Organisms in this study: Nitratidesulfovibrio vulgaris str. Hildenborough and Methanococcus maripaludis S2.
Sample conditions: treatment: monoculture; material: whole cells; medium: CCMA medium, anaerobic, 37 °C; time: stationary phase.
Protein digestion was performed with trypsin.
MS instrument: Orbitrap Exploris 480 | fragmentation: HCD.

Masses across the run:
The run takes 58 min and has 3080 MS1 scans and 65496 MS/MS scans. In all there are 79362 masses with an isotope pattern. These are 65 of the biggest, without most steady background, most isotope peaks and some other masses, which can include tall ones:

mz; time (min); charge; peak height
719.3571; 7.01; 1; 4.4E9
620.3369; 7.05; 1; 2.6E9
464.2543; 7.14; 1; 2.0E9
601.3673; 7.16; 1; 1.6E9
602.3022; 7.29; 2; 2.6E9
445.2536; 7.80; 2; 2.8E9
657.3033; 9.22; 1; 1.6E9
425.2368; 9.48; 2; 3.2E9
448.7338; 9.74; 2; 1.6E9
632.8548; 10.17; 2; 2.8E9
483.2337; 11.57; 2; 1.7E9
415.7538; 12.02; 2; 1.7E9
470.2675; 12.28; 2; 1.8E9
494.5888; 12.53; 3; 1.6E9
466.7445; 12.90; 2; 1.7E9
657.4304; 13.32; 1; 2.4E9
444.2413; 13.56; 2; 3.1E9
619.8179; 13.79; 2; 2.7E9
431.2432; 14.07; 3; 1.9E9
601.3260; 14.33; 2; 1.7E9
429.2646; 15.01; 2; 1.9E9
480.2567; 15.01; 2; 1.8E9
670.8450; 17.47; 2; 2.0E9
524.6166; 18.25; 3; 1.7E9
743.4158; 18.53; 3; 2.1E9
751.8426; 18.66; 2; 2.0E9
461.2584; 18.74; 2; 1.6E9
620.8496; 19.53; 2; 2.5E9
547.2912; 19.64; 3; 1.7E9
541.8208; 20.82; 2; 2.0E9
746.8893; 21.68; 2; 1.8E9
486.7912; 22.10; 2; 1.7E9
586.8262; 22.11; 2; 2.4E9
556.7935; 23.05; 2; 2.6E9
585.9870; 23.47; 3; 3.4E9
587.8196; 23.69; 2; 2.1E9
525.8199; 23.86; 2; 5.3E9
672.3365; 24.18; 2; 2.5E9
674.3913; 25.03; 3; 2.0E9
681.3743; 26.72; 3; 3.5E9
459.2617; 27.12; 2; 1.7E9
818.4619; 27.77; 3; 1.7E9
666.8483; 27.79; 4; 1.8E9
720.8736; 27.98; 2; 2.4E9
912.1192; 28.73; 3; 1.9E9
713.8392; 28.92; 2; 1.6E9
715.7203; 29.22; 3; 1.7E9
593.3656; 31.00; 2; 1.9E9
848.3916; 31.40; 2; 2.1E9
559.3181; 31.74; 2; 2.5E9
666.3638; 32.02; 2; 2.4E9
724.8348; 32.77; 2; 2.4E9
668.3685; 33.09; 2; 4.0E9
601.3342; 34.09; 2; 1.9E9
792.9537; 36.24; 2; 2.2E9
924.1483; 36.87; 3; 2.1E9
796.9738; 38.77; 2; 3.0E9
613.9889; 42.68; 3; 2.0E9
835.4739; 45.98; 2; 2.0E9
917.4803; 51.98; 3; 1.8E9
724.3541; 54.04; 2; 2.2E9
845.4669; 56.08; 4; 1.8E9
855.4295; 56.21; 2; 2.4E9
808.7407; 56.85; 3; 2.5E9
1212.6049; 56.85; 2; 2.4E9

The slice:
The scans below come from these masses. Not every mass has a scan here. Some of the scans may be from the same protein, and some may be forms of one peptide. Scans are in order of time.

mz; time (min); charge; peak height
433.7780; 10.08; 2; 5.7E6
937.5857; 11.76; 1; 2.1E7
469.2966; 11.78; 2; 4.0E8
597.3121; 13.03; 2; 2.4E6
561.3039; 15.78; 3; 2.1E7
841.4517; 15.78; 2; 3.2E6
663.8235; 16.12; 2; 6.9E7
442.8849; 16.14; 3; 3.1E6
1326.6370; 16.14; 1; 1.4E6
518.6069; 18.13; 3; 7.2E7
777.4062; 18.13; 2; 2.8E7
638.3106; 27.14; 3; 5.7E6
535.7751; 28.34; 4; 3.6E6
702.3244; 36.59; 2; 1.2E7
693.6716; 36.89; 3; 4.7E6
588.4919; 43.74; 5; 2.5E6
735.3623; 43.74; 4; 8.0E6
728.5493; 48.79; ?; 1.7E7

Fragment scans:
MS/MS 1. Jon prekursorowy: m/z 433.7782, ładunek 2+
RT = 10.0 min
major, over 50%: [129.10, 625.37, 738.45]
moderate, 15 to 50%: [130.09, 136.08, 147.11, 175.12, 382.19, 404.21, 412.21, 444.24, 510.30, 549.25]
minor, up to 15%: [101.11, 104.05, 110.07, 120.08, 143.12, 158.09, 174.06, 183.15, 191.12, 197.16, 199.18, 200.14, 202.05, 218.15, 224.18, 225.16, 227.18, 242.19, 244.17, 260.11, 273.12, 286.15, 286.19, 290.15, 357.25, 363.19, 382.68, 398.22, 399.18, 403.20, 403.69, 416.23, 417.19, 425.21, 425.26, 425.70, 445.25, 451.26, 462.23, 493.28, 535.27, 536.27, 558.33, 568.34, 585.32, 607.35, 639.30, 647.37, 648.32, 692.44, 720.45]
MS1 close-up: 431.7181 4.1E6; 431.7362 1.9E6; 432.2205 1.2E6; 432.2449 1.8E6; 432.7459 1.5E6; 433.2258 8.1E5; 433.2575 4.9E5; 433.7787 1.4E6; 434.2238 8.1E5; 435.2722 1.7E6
What each peak is: 147.11 (y1+); 357.25 (y3+); 568.34 (y5+); 625.37 (y6+); 738.45 (y7+); 242.19 (b2+); 510.30 (b5+); 720.45 (b7+); 129.10 (y1-H2O+); 130.09 (y1-NH3+); 224.18 (b2-H2O+); 225.16 (b2-NH3+); 493.28 (b5-NH3+); 101.11 (a1+); 425.26 (precursor-NH3++)
Match: KLGPNPIK
How sure: 0.99
Protein: F420-non-reducing hydrogenase vhu iron-sulfur subunit D (vhuD, Q6LWL3)

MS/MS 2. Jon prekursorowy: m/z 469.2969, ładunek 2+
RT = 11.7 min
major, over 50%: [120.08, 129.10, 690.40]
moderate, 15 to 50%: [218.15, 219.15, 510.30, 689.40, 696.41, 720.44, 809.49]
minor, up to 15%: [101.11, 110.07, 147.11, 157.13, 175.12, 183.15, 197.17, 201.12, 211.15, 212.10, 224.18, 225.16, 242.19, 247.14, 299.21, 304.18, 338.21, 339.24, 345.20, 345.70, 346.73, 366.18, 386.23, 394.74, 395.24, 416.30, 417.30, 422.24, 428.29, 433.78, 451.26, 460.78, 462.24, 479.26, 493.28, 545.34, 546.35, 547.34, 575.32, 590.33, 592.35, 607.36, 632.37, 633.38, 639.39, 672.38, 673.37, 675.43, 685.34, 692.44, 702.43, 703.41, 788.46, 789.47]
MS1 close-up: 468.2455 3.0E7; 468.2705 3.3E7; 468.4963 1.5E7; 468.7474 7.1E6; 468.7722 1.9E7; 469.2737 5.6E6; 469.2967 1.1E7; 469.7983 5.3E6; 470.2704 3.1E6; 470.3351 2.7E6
Against scan 1, this peptide measures about 71.04 Da heavier. Recurring here: that scan's b2+, b5+ and b7+. Shifted by that mass: that scan's y1+ to 218.15 (y2+ here), y3+ to 428.29 (y4+ here), y5+ to 639.39 (y6+ here), y6+ to 696.41 (y7+ here), y7+ to 809.49 (y8+ here).
What each peak is: 218.15 (y2+); 428.29 (y4+); 639.39 (y6+); 696.41 (y7+); 809.49 (y8+); 242.19 (b2+); 299.21 (b3+); 510.30 (b5+); 607.36 (b6+); 304.18 (b6++); 720.44 (b7+); 201.12 (y2-NH3+); 224.18 (b2-H2O+); 225.16 (b2-NH3+); 493.28 (b5-NH3+); 247.14 (b5-NH3++); 590.33 (b6-NH3+); 702.43 (b7-H2O+); 703.41 (b7-NH3+); 101.11 (a1+); 692.44 (a7+); 460.78 (precursor-NH3++); 339.24 (internal PIK); 366.18 (internal GPNP); 422.24 (internal PNPI)
Match: KLGPNPIKA
How sure: 0.99
Protein: F420-non-reducing hydrogenase vhu iron-sulfur subunit D (vhuD, Q6LWL3)
Likely also present: FVGSELKR (2+, m/z 468.27): 175.12 (y1+); 416.30 (y3+); 545.34 (y4+); 632.37 (y5+); 689.40 (y6+); 788.46 (y7+)

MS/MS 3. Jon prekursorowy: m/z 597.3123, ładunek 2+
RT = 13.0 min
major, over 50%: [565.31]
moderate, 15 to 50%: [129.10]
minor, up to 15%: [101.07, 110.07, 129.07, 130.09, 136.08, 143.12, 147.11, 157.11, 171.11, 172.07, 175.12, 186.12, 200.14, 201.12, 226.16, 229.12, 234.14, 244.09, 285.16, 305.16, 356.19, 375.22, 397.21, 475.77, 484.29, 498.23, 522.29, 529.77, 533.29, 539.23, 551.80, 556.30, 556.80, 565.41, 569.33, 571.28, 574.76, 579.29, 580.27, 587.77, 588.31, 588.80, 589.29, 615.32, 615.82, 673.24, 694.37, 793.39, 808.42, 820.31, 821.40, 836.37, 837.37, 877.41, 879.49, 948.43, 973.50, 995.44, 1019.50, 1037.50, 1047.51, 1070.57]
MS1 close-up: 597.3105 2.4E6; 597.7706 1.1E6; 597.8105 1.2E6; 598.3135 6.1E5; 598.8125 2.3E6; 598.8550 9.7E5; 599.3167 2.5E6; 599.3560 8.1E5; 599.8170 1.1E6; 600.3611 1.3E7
What each peak is: 147.11 (y1+); 694.37 (y6+); 879.49 (y8+); 475.77 (y9++); 533.29 (y10++); 129.07 (b2+); 244.09 (b3+); 877.41 (b9+); 948.43 (b10+); 1047.51 (b11+); 129.10 (y1-H2O+); 130.09 (y1-NH3+); 101.07 (a2+); 588.31 (precursor-H2O++); 588.80 (precursor-NH3++)
Match: GADAGKFTEAVK
How sure: 0.99
Protein: F420-non-reducing hydrogenase vhu iron-sulfur subunit D (vhuD, Q6LWL3)

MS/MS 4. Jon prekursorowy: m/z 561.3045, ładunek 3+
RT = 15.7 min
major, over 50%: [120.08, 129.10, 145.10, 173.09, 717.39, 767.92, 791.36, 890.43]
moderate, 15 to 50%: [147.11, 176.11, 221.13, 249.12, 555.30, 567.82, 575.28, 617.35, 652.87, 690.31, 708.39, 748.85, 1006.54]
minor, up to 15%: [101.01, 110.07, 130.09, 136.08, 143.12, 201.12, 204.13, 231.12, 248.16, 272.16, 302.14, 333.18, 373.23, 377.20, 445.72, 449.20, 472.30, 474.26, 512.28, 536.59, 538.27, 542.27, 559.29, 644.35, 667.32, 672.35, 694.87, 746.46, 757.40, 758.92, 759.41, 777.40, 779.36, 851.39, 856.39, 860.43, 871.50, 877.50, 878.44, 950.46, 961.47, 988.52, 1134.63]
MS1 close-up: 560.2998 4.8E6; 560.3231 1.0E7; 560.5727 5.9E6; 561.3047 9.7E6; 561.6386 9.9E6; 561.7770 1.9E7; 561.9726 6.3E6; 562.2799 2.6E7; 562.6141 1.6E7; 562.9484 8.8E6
What each peak is: 147.11 (y1+); 746.46 (y6+); 877.50 (y7+); 1006.54 (y8+); 1134.63 (y9+); 567.82 (y9++); 617.35 (y10++); 652.87 (y11++); 717.39 (y12++); 767.92 (y13++); 512.28 (y13+++); 249.12 (b2+); 449.20 (b4+); 129.10 (y1-H2O+); 130.09 (y1-NH3+); 988.52 (y8-H2O+); 708.39 (y12-H2O++); 758.92 (y13-H2O++); 759.41 (y13-NH3++); 221.13 (a2+); 555.30 (precursor-H2O+++); 302.14 (internal TEA); 120.08 (imm(F))
Match: FTEAVKEMTDRVKK
How sure: 0.99
Protein: F420-non-reducing hydrogenase vhu iron-sulfur subunit D (vhuD, Q6LWL3)

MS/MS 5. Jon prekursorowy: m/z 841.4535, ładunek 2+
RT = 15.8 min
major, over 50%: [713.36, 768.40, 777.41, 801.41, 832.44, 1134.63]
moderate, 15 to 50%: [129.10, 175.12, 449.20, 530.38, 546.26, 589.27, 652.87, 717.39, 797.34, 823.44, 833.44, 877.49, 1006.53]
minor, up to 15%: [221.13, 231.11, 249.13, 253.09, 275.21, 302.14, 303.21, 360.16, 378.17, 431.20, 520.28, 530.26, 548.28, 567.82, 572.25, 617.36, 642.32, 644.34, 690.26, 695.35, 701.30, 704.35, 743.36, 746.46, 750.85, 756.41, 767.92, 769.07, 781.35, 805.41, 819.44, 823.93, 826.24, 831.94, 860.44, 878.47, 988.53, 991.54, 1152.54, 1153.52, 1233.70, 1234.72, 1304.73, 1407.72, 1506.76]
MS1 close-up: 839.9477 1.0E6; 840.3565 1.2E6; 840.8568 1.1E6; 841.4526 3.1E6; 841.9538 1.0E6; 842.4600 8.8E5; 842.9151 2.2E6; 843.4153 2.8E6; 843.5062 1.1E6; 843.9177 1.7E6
Same neutral mass as scan 4, in a different charge state and at about the same time. Recurring here: that scan's y7+, y8+, y9+, y9++, y10++, y11++, y12++ and y13++.
What each peak is: 275.21 (y2+); 530.38 (y4+); 746.46 (y6+); 877.49 (y7+); 1006.53 (y8+); 1134.63 (y9+); 567.82 (y9++); 1233.70 (y10+); 617.36 (y10++); 1304.73 (y11+); 652.87 (y11++); 717.39 (y12++); 767.92 (y13++); 249.13 (b2+); 378.17 (b3+); 449.20 (b4+); 548.28 (b5+); 805.41 (b7+); 1152.54 (b10+); 1407.72 (b12+); 704.35 (b12++); 768.40 (b13++); 129.10 (y1-H2O+); 988.53 (y8-H2O+); 231.11 (b2-H2O+); 360.16 (b3-H2O+); 431.20 (b4-H2O+); 530.26 (b5-H2O+); 695.35 (b12-H2O++); 221.13 (a2+); 520.28 (a5+); 832.44 (precursor-H2O++); 302.14 (internal TEA)
Match: FTEAVKEMTDRVKK
How sure: 0.99
Protein: F420-non-reducing hydrogenase vhu iron-sulfur subunit D (vhuD, Q6LWL3)

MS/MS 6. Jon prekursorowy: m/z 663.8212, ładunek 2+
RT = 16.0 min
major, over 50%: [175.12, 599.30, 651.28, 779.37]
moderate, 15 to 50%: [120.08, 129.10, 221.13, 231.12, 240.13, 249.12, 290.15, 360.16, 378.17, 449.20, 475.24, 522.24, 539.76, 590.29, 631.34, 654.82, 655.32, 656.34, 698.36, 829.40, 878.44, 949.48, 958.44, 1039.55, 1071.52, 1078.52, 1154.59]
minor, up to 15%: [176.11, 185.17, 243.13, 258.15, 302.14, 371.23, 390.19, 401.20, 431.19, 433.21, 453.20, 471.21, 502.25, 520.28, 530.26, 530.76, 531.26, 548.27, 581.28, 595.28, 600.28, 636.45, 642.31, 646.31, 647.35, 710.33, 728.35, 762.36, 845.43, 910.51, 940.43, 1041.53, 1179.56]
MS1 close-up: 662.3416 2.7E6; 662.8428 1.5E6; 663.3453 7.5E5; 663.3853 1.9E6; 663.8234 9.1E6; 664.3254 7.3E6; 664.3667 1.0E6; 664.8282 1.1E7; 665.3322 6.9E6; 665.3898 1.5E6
Against scan 4, the neutral mass is about 355.26 Da lighter. The peaks in common include scan 4's b2+ and b4+. Shifted by that mass, divided by the ion's charge: that scan's y7+ to 522.24 (y4+ here), y8+ to 651.28 (y5+ here), y9+ to 779.37 (y6+ here), y9++ to 390.19 (y6++ here), y11++ to 475.24 (y8++ here).
What each peak is: 175.12 (y1+); 290.15 (y2+); 522.24 (y4+); 651.28 (y5+); 779.37 (y6+); 390.19 (y6++); 878.44 (y7+); 949.48 (y8+); 475.24 (y8++); 1078.52 (y9+); 539.76 (y9++); 1179.56 (y10+); 590.29 (y10++); 249.12 (b2+); 378.17 (b3+); 449.20 (b4+); 548.27 (b5+); 530.76 (y9-H2O++); 581.28 (y10-H2O++); 231.12 (b2-H2O+); 360.16 (b3-H2O+); 431.19 (b4-H2O+); 530.26 (b5-H2O+); 221.13 (a2+); 520.28 (a5+); 654.82 (precursor-H2O++); 240.13 (internal KE-H2O); 258.15 (internal KE); 302.14 (internal TEA); 401.20 (internal TEAV); 120.08 (imm(F)); 531.26 (y9-H2O++ iso1); 655.32 (precursor-H2O++ iso1)
Match: FTEAVKEMTDR
How sure: 0.99
Protein: F420-non-reducing hydrogenase vhu iron-sulfur subunit D (vhuD, Q6LWL3)

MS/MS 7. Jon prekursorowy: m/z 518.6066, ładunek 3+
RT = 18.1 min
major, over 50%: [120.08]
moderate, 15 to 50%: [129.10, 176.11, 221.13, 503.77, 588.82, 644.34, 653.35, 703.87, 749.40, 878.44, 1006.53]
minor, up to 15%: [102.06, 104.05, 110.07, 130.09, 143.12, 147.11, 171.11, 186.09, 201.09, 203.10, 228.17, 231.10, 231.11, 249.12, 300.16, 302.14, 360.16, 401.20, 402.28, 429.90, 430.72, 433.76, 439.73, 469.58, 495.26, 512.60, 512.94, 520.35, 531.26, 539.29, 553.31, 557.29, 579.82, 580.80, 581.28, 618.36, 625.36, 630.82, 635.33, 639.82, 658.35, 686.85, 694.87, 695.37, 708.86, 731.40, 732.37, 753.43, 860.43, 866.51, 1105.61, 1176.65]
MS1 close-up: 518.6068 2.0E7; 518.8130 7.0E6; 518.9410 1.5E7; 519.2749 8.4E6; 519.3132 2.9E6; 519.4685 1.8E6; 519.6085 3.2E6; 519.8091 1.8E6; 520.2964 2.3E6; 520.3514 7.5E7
Compared with scan 4, the neutral mass is about 128.09 Da lighter. Recurring here: scan 4's b2+ and y1+. Shifted by that mass, divided by the ion's charge: scan 4's y6+ to 618.36 (y5+ here), y7+ to 749.40 (y6+ here), y8+ to 878.44 (y7+ here), y9+ to 1006.53 (y8+ here), y9++ to 503.77 (y8++ here).
What each peak is: 147.11 (y1+); 402.28 (y3+); 618.36 (y5+); 749.40 (y6+); 878.44 (y7+); 439.73 (y7++); 1006.53 (y8+); 503.77 (y8++); 1105.61 (y9+); 553.31 (y9++); 1176.65 (y10+); 588.82 (y10++); 653.35 (y11++); 703.87 (y12++); 469.58 (y12+++); 249.12 (b2+); 129.10 (y1-H2O+); 130.09 (y1-NH3+); 228.17 (y2-H2O+); 732.37 (y6-NH3+); 860.43 (y7-H2O+); 430.72 (y7-H2O++); 495.26 (y8-NH3++); 579.82 (y10-H2O++); 644.34 (y11-H2O++); 694.87 (y12-H2O++); 231.11 (b2-H2O+); 360.16 (b3-H2O+); 221.13 (a2+); 512.60 (precursor-H2O+++); 143.12 (internal AV-CO); 171.11 (internal AV); 201.09 (internal EA); 203.10 (internal TE-CO); 231.10 (internal TE); 300.16 (internal EAV); 302.14 (internal TEA); 401.20 (internal TEAV); 102.06 (imm(E)); 104.05 (imm(M)); 120.08 (imm(F)); 512.94 (precursor-H2O+++ iso1); 695.37 (y12-H2O++ iso1)
Match: FTEAVKEMTDRVK
How sure: 0.99
Protein: F420-non-reducing hydrogenase vhu iron-sulfur subunit D (vhuD, Q6LWL3)

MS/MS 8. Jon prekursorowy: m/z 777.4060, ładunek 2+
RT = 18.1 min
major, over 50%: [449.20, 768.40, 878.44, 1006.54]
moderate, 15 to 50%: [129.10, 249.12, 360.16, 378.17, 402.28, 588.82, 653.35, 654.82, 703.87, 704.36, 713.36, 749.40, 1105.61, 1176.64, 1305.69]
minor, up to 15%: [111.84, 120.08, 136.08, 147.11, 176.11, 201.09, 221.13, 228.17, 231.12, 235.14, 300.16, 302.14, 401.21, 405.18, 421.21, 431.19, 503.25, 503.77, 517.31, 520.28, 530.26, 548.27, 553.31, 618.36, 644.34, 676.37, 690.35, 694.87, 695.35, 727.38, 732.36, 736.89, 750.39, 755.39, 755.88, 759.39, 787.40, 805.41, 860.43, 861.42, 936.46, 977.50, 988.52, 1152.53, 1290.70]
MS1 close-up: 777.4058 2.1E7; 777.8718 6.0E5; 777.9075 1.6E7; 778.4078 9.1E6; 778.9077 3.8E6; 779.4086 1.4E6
The same neutral mass as scan 7, at another charge and at about the same time. The peaks in common include scan 7's y8+, y8++, y9+, y9++, y10+, y10++, y11++ and y12++.
What each peak is: 147.11 (y1+); 402.28 (y3+); 517.31 (y4+); 618.36 (y5+); 749.40 (y6+); 878.44 (y7+); 1006.54 (y8+); 503.77 (y8++); 1105.61 (y9+); 553.31 (y9++); 1176.64 (y10+); 588.82 (y10++); 1305.69 (y11+); 653.35 (y11++); 703.87 (y12++); 249.12 (b2+); 378.17 (b3+); 449.20 (b4+); 548.27 (b5+); 676.37 (b6+); 805.41 (b7+); 936.46 (b8+); 1152.53 (b10+); 654.82 (b11++); 704.36 (b12++); 129.10 (y1-H2O+); 228.17 (y2-H2O+); 860.43 (y7-H2O+); 988.52 (y8-H2O+); 644.34 (y11-H2O++); 694.87 (y12-H2O++); 231.12 (b2-H2O+); 360.16 (b3-H2O+); 431.19 (b4-H2O+); 530.26 (b5-H2O+); 787.40 (b7-H2O+); 221.13 (a2+); 421.21 (a4+); 520.28 (a5+); 768.40 (precursor-H2O++); 201.09 (internal EA); 300.16 (internal EAV); 302.14 (internal TEA); 401.21 (internal TEAV); 120.08 (imm(F))
Match: FTEAVKEMTDRVK
How sure: 0.99
Protein: F420-non-reducing hydrogenase vhu iron-sulfur subunit D (vhuD, Q6LWL3)

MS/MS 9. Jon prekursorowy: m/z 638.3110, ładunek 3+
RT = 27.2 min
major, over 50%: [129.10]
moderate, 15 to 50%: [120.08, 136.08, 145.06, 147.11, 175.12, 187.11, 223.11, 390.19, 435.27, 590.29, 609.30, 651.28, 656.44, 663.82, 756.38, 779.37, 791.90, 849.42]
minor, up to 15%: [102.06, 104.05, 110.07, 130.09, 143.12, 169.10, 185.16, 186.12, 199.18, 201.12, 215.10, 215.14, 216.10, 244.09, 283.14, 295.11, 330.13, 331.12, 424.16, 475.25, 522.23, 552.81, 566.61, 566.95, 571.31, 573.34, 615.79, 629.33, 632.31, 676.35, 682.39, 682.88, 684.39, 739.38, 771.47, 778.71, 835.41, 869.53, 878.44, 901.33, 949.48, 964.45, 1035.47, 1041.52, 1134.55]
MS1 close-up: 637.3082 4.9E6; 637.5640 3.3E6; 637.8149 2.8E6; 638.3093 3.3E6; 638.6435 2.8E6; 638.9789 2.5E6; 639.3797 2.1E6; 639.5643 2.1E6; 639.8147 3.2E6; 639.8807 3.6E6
Against scan 6, the neutral mass is about 586.28 Da heavier. Shared peaks include scan 6's y4+, y5+, y6+, y6++, y7+, y8+, y8++ and y10++. Moved by the same mass: that scan's b2+ to 835.41 (b9+ here), b3+ to 964.45 (b10+ here), b4+ to 1035.47 (b11+ here), b5+ to 1134.55 (b12+ here).
What each peak is: 175.12 (y1+); 522.23 (y4+); 651.28 (y5+); 779.37 (y6+); 390.19 (y6++); 878.44 (y7+); 949.48 (y8+); 475.25 (y8++); 590.29 (y10++); 663.82 (y11++); 756.38 (y13++); 791.90 (y14++); 849.42 (y15++); 566.61 (y15+++); 609.30 (y17+++); 145.06 (b2+); 216.10 (b3+); 331.12 (b4+); 835.41 (b9+); 964.45 (b10+); 1035.47 (b11+); 1134.55 (b12+); 632.31 (precursor-H2O+++); 244.09 (internal GAD); 102.06 (imm(E)); 104.05 (imm(M)); 120.08 (imm(F)); 566.95 (y15+++ iso1)
Match: SGADAGKFTEAVKEMTDR
How sure: 0.99
Protein: F420-non-reducing hydrogenase vhu iron-sulfur subunit D (vhuD, Q6LWL3)

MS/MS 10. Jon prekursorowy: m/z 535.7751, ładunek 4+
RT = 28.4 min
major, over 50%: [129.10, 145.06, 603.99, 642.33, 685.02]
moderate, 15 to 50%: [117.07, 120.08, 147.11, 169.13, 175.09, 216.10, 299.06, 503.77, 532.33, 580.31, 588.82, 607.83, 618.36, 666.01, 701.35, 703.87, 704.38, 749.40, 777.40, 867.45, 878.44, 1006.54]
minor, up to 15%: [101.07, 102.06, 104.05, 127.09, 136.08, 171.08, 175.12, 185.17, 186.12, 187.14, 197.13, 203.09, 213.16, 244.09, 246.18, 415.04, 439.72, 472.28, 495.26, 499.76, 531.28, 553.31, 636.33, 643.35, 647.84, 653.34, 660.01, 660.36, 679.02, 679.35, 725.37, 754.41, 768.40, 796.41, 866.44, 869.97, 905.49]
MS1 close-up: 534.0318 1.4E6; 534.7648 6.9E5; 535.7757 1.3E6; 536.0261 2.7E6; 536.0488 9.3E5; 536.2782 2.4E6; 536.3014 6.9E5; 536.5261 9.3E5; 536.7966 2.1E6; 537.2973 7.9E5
Relative to scan 9, this peptide measures about 227.16 Da heavier. The peaks in common include that scan's b2+ and b3+. Moved by the same mass, divided by the ion's charge: scan 9's y4+ to 749.40 (y6+ here), y5+ to 878.44 (y7+ here), y6+ to 1006.54 (y8+ here), y6++ to 503.77 (y8++ here), y8++ to 588.82 (y10++ here).
What each peak is: 147.11 (y1+); 246.18 (y2+); 618.36 (y5+); 749.40 (y6+); 878.44 (y7+); 439.72 (y7++); 1006.54 (y8+); 503.77 (y8++); 553.31 (y9++); 588.82 (y10++); 653.34 (y11++); 703.87 (y12++); 777.40 (y13++); 869.97 (y15++); 580.31 (y15+++); 905.49 (y16++); 603.99 (y16+++); 642.33 (y17+++); 666.01 (y18+++); 499.76 (y18++++); 685.02 (y19+++); 145.06 (b2+); 216.10 (b3+); 129.10 (y1-H2O+); 495.26 (y8-NH3++); 768.40 (y13-H2O++); 117.07 (a2+); 531.28 (precursor-H2O++++); 186.12 (internal GK); 244.09 (internal GAD); 102.06 (imm(E)); 104.05 (imm(M)); 120.08 (imm(F))
Match: SGADAGKFTEAVKEMTDRVK
How sure: 0.99
Protein: F420-non-reducing hydrogenase vhu iron-sulfur subunit D (vhuD, Q6LWL3)

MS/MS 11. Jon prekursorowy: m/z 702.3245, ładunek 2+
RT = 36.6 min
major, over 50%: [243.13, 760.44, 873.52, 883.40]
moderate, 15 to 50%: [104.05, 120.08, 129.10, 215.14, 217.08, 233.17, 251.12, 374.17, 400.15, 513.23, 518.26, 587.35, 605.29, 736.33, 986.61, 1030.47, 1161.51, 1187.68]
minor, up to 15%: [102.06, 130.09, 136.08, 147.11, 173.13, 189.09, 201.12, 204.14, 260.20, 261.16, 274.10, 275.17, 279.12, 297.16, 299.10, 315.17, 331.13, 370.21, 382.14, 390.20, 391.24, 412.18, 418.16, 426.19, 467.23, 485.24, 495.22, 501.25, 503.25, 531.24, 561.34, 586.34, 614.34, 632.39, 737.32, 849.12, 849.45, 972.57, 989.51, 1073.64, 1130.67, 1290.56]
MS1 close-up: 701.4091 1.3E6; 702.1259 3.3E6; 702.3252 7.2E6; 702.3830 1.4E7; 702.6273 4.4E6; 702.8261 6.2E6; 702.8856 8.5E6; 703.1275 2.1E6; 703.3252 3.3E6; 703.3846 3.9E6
What each peak is: 147.11 (y1+); 204.14 (y2+); 275.17 (y3+); 390.20 (y4+); 518.26 (y6+); 605.29 (y7+); 736.33 (y8+); 883.40 (y9+); 1030.47 (y10+); 1161.51 (y11+); 1290.56 (y12+); 243.13 (b2+); 374.17 (b3+); 129.10 (y1-H2O+); 130.09 (y1-NH3+); 251.12 (y6-NH3++); 215.14 (a2+); 279.12 (internal MF); 331.13 (internal SGAD); 426.19 (internal MFF); 102.06 (imm(E)); 104.05 (imm(M)); 120.08 (imm(F))
Match: LEMFFMSGADAGK
How sure: 0.99
Protein: F420-non-reducing hydrogenase vhu iron-sulfur subunit D (vhuD, Q6LWL3)

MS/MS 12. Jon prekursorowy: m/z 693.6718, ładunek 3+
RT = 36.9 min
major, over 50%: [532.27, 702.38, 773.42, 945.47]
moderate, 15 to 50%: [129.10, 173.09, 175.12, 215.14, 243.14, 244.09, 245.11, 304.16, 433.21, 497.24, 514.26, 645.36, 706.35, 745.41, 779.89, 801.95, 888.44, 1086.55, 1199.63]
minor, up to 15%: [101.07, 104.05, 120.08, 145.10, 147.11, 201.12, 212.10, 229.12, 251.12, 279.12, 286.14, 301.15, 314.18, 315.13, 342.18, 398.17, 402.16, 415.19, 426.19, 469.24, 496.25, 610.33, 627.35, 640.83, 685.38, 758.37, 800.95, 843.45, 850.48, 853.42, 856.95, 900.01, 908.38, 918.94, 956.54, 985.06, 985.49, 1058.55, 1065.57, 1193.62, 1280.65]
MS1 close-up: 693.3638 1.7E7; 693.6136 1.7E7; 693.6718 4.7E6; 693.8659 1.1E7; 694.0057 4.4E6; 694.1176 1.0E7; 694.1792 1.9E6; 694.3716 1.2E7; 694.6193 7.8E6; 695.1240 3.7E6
Relative to scan 11, the neutral mass is about 675.36 Da heavier. Recurring here: that scan's b2+ and y1+. Moved by the same mass: scan 11's y6+ to 1193.62 (y12+ here), y7+ to 1280.65 (y13+ here).
What each peak is: 147.11 (y1+); 1193.62 (y12+); 1280.65 (y13+); 640.83 (y13++); 706.35 (y14++); 779.89 (y15++); 853.42 (y16++); 918.94 (y17++); 243.14 (b2+); 129.10 (y1-H2O+); 215.14 (a2+); 104.05 (imm(M)); 120.08 (imm(F))
Match: LEMFFMSGADAGKFTEAVK
How sure: 0.90
Protein: F420-non-reducing hydrogenase vhu iron-sulfur subunit D (vhuD, Q6LWL3)
Likely also present: ATGANVITNIKDLSAQDLGDAGLVEER (4+, m/z 693.36): 173.09 (b2+); 175.12 (y1+); 301.15 (b4+); 304.16 (y2+); 415.19 (b5+); 433.21 (y3+); 514.26 (b6+); 532.27 (y4+); 627.35 (b7+); 645.36 (y5+); 702.38 (y6+); 773.42 (y7+); 888.44 (y8+); 945.47 (y9+); 1058.55 (y10+)

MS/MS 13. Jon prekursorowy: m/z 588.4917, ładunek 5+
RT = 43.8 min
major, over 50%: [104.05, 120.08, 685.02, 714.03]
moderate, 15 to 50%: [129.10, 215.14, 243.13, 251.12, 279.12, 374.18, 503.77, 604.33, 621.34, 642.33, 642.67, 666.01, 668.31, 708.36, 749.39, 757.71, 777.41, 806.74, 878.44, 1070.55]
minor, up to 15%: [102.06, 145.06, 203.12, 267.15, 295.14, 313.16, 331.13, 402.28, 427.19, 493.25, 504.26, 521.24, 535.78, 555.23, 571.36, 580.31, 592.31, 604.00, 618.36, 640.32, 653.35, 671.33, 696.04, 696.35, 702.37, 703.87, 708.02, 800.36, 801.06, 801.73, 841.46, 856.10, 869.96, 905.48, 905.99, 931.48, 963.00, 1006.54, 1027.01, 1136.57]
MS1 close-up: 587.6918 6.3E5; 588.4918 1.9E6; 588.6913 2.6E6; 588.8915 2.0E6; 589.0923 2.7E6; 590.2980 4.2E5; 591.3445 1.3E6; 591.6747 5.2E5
Compared with scan 10, this peptide measures about 798.35 Da heavier. The peaks in common include scan 10's y13++, y15++, y15+++, y16++, y16+++, y17+++, y18+++ and y19+++.
What each peak is: 402.28 (y3+); 618.36 (y5+); 749.39 (y6+); 878.44 (y7+); 1006.54 (y8+); 503.77 (y8++); 653.35 (y11++); 703.87 (y12++); 777.41 (y13++); 841.46 (y14++); 869.96 (y15++); 580.31 (y15+++); 905.48 (y16++); 604.00 (y16+++); 963.00 (y17++); 642.33 (y17+++); 666.01 (y18+++); 1027.01 (y19++); 685.02 (y19+++); 1070.55 (y20++); 714.03 (y20+++); 757.71 (y21+++); 806.74 (y22+++); 243.13 (b2+); 374.18 (b3+); 521.24 (b4+); 668.31 (b5+); 129.10 (y1-H2O+); 215.14 (a2+); 493.25 (a4+); 640.32 (a5+); 145.06 (internal SG); 251.12 (internal MF-CO); 267.15 (internal FF-CO); 279.12 (internal MF); 295.14 (internal FF); 331.13 (internal SGAD); 555.23 (internal EMFF); 102.06 (imm(E)); 104.05 (imm(M)); 120.08 (imm(F)); 604.33 (y16+++ iso1); 642.67 (y17+++ iso1)
Match: LEMFFMSGADAGKFTEAVKEMTDRVK
How sure: 0.99
Protein: F420-non-reducing hydrogenase vhu iron-sulfur subunit D (vhuD, Q6LWL3)

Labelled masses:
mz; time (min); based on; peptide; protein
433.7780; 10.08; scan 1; KLGPNPIK; vhuD
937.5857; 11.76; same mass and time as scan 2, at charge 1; KLGPNPIKA; vhuD
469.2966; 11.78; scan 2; KLGPNPIKA; vhuD
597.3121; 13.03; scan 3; GADAGKFTEAVK; vhuD
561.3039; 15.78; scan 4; FTEAVKEMTDRVKK; vhuD
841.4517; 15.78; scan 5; FTEAVKEMTDRVKK; vhuD
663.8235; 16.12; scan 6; FTEAVKEMTDR; vhuD
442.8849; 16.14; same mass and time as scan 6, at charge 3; FTEAVKEMTDR; vhuD
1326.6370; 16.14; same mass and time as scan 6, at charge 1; FTEAVKEMTDR; vhuD
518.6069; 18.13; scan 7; FTEAVKEMTDRVK; vhuD
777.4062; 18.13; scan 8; FTEAVKEMTDRVK; vhuD
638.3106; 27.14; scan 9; SGADAGKFTEAVKEMTDR; vhuD
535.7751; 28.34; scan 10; SGADAGKFTEAVKEMTDRVK; vhuD
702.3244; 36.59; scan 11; LEMFFMSGADAGK; vhuD
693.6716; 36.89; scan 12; LEMFFMSGADAGKFTEAVK; vhuD
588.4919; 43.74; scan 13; LEMFFMSGADAGKFTEAVKEMTDRVK; vhuD
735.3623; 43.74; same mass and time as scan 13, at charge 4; LEMFFMSGADAGKFTEAVKEMTDRVK; vhuD
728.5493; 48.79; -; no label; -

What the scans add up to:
- Scans 1, 2, 3, 4, 5, 6, 7, 8, 9, 10, 11, 12 and 13: 11 peptides of F420-non-reducing hydrogenase vhu iron-sulfur subunit D (vhuD, Q6LWL3). These scans cover residues 100-134 of its 134 residues.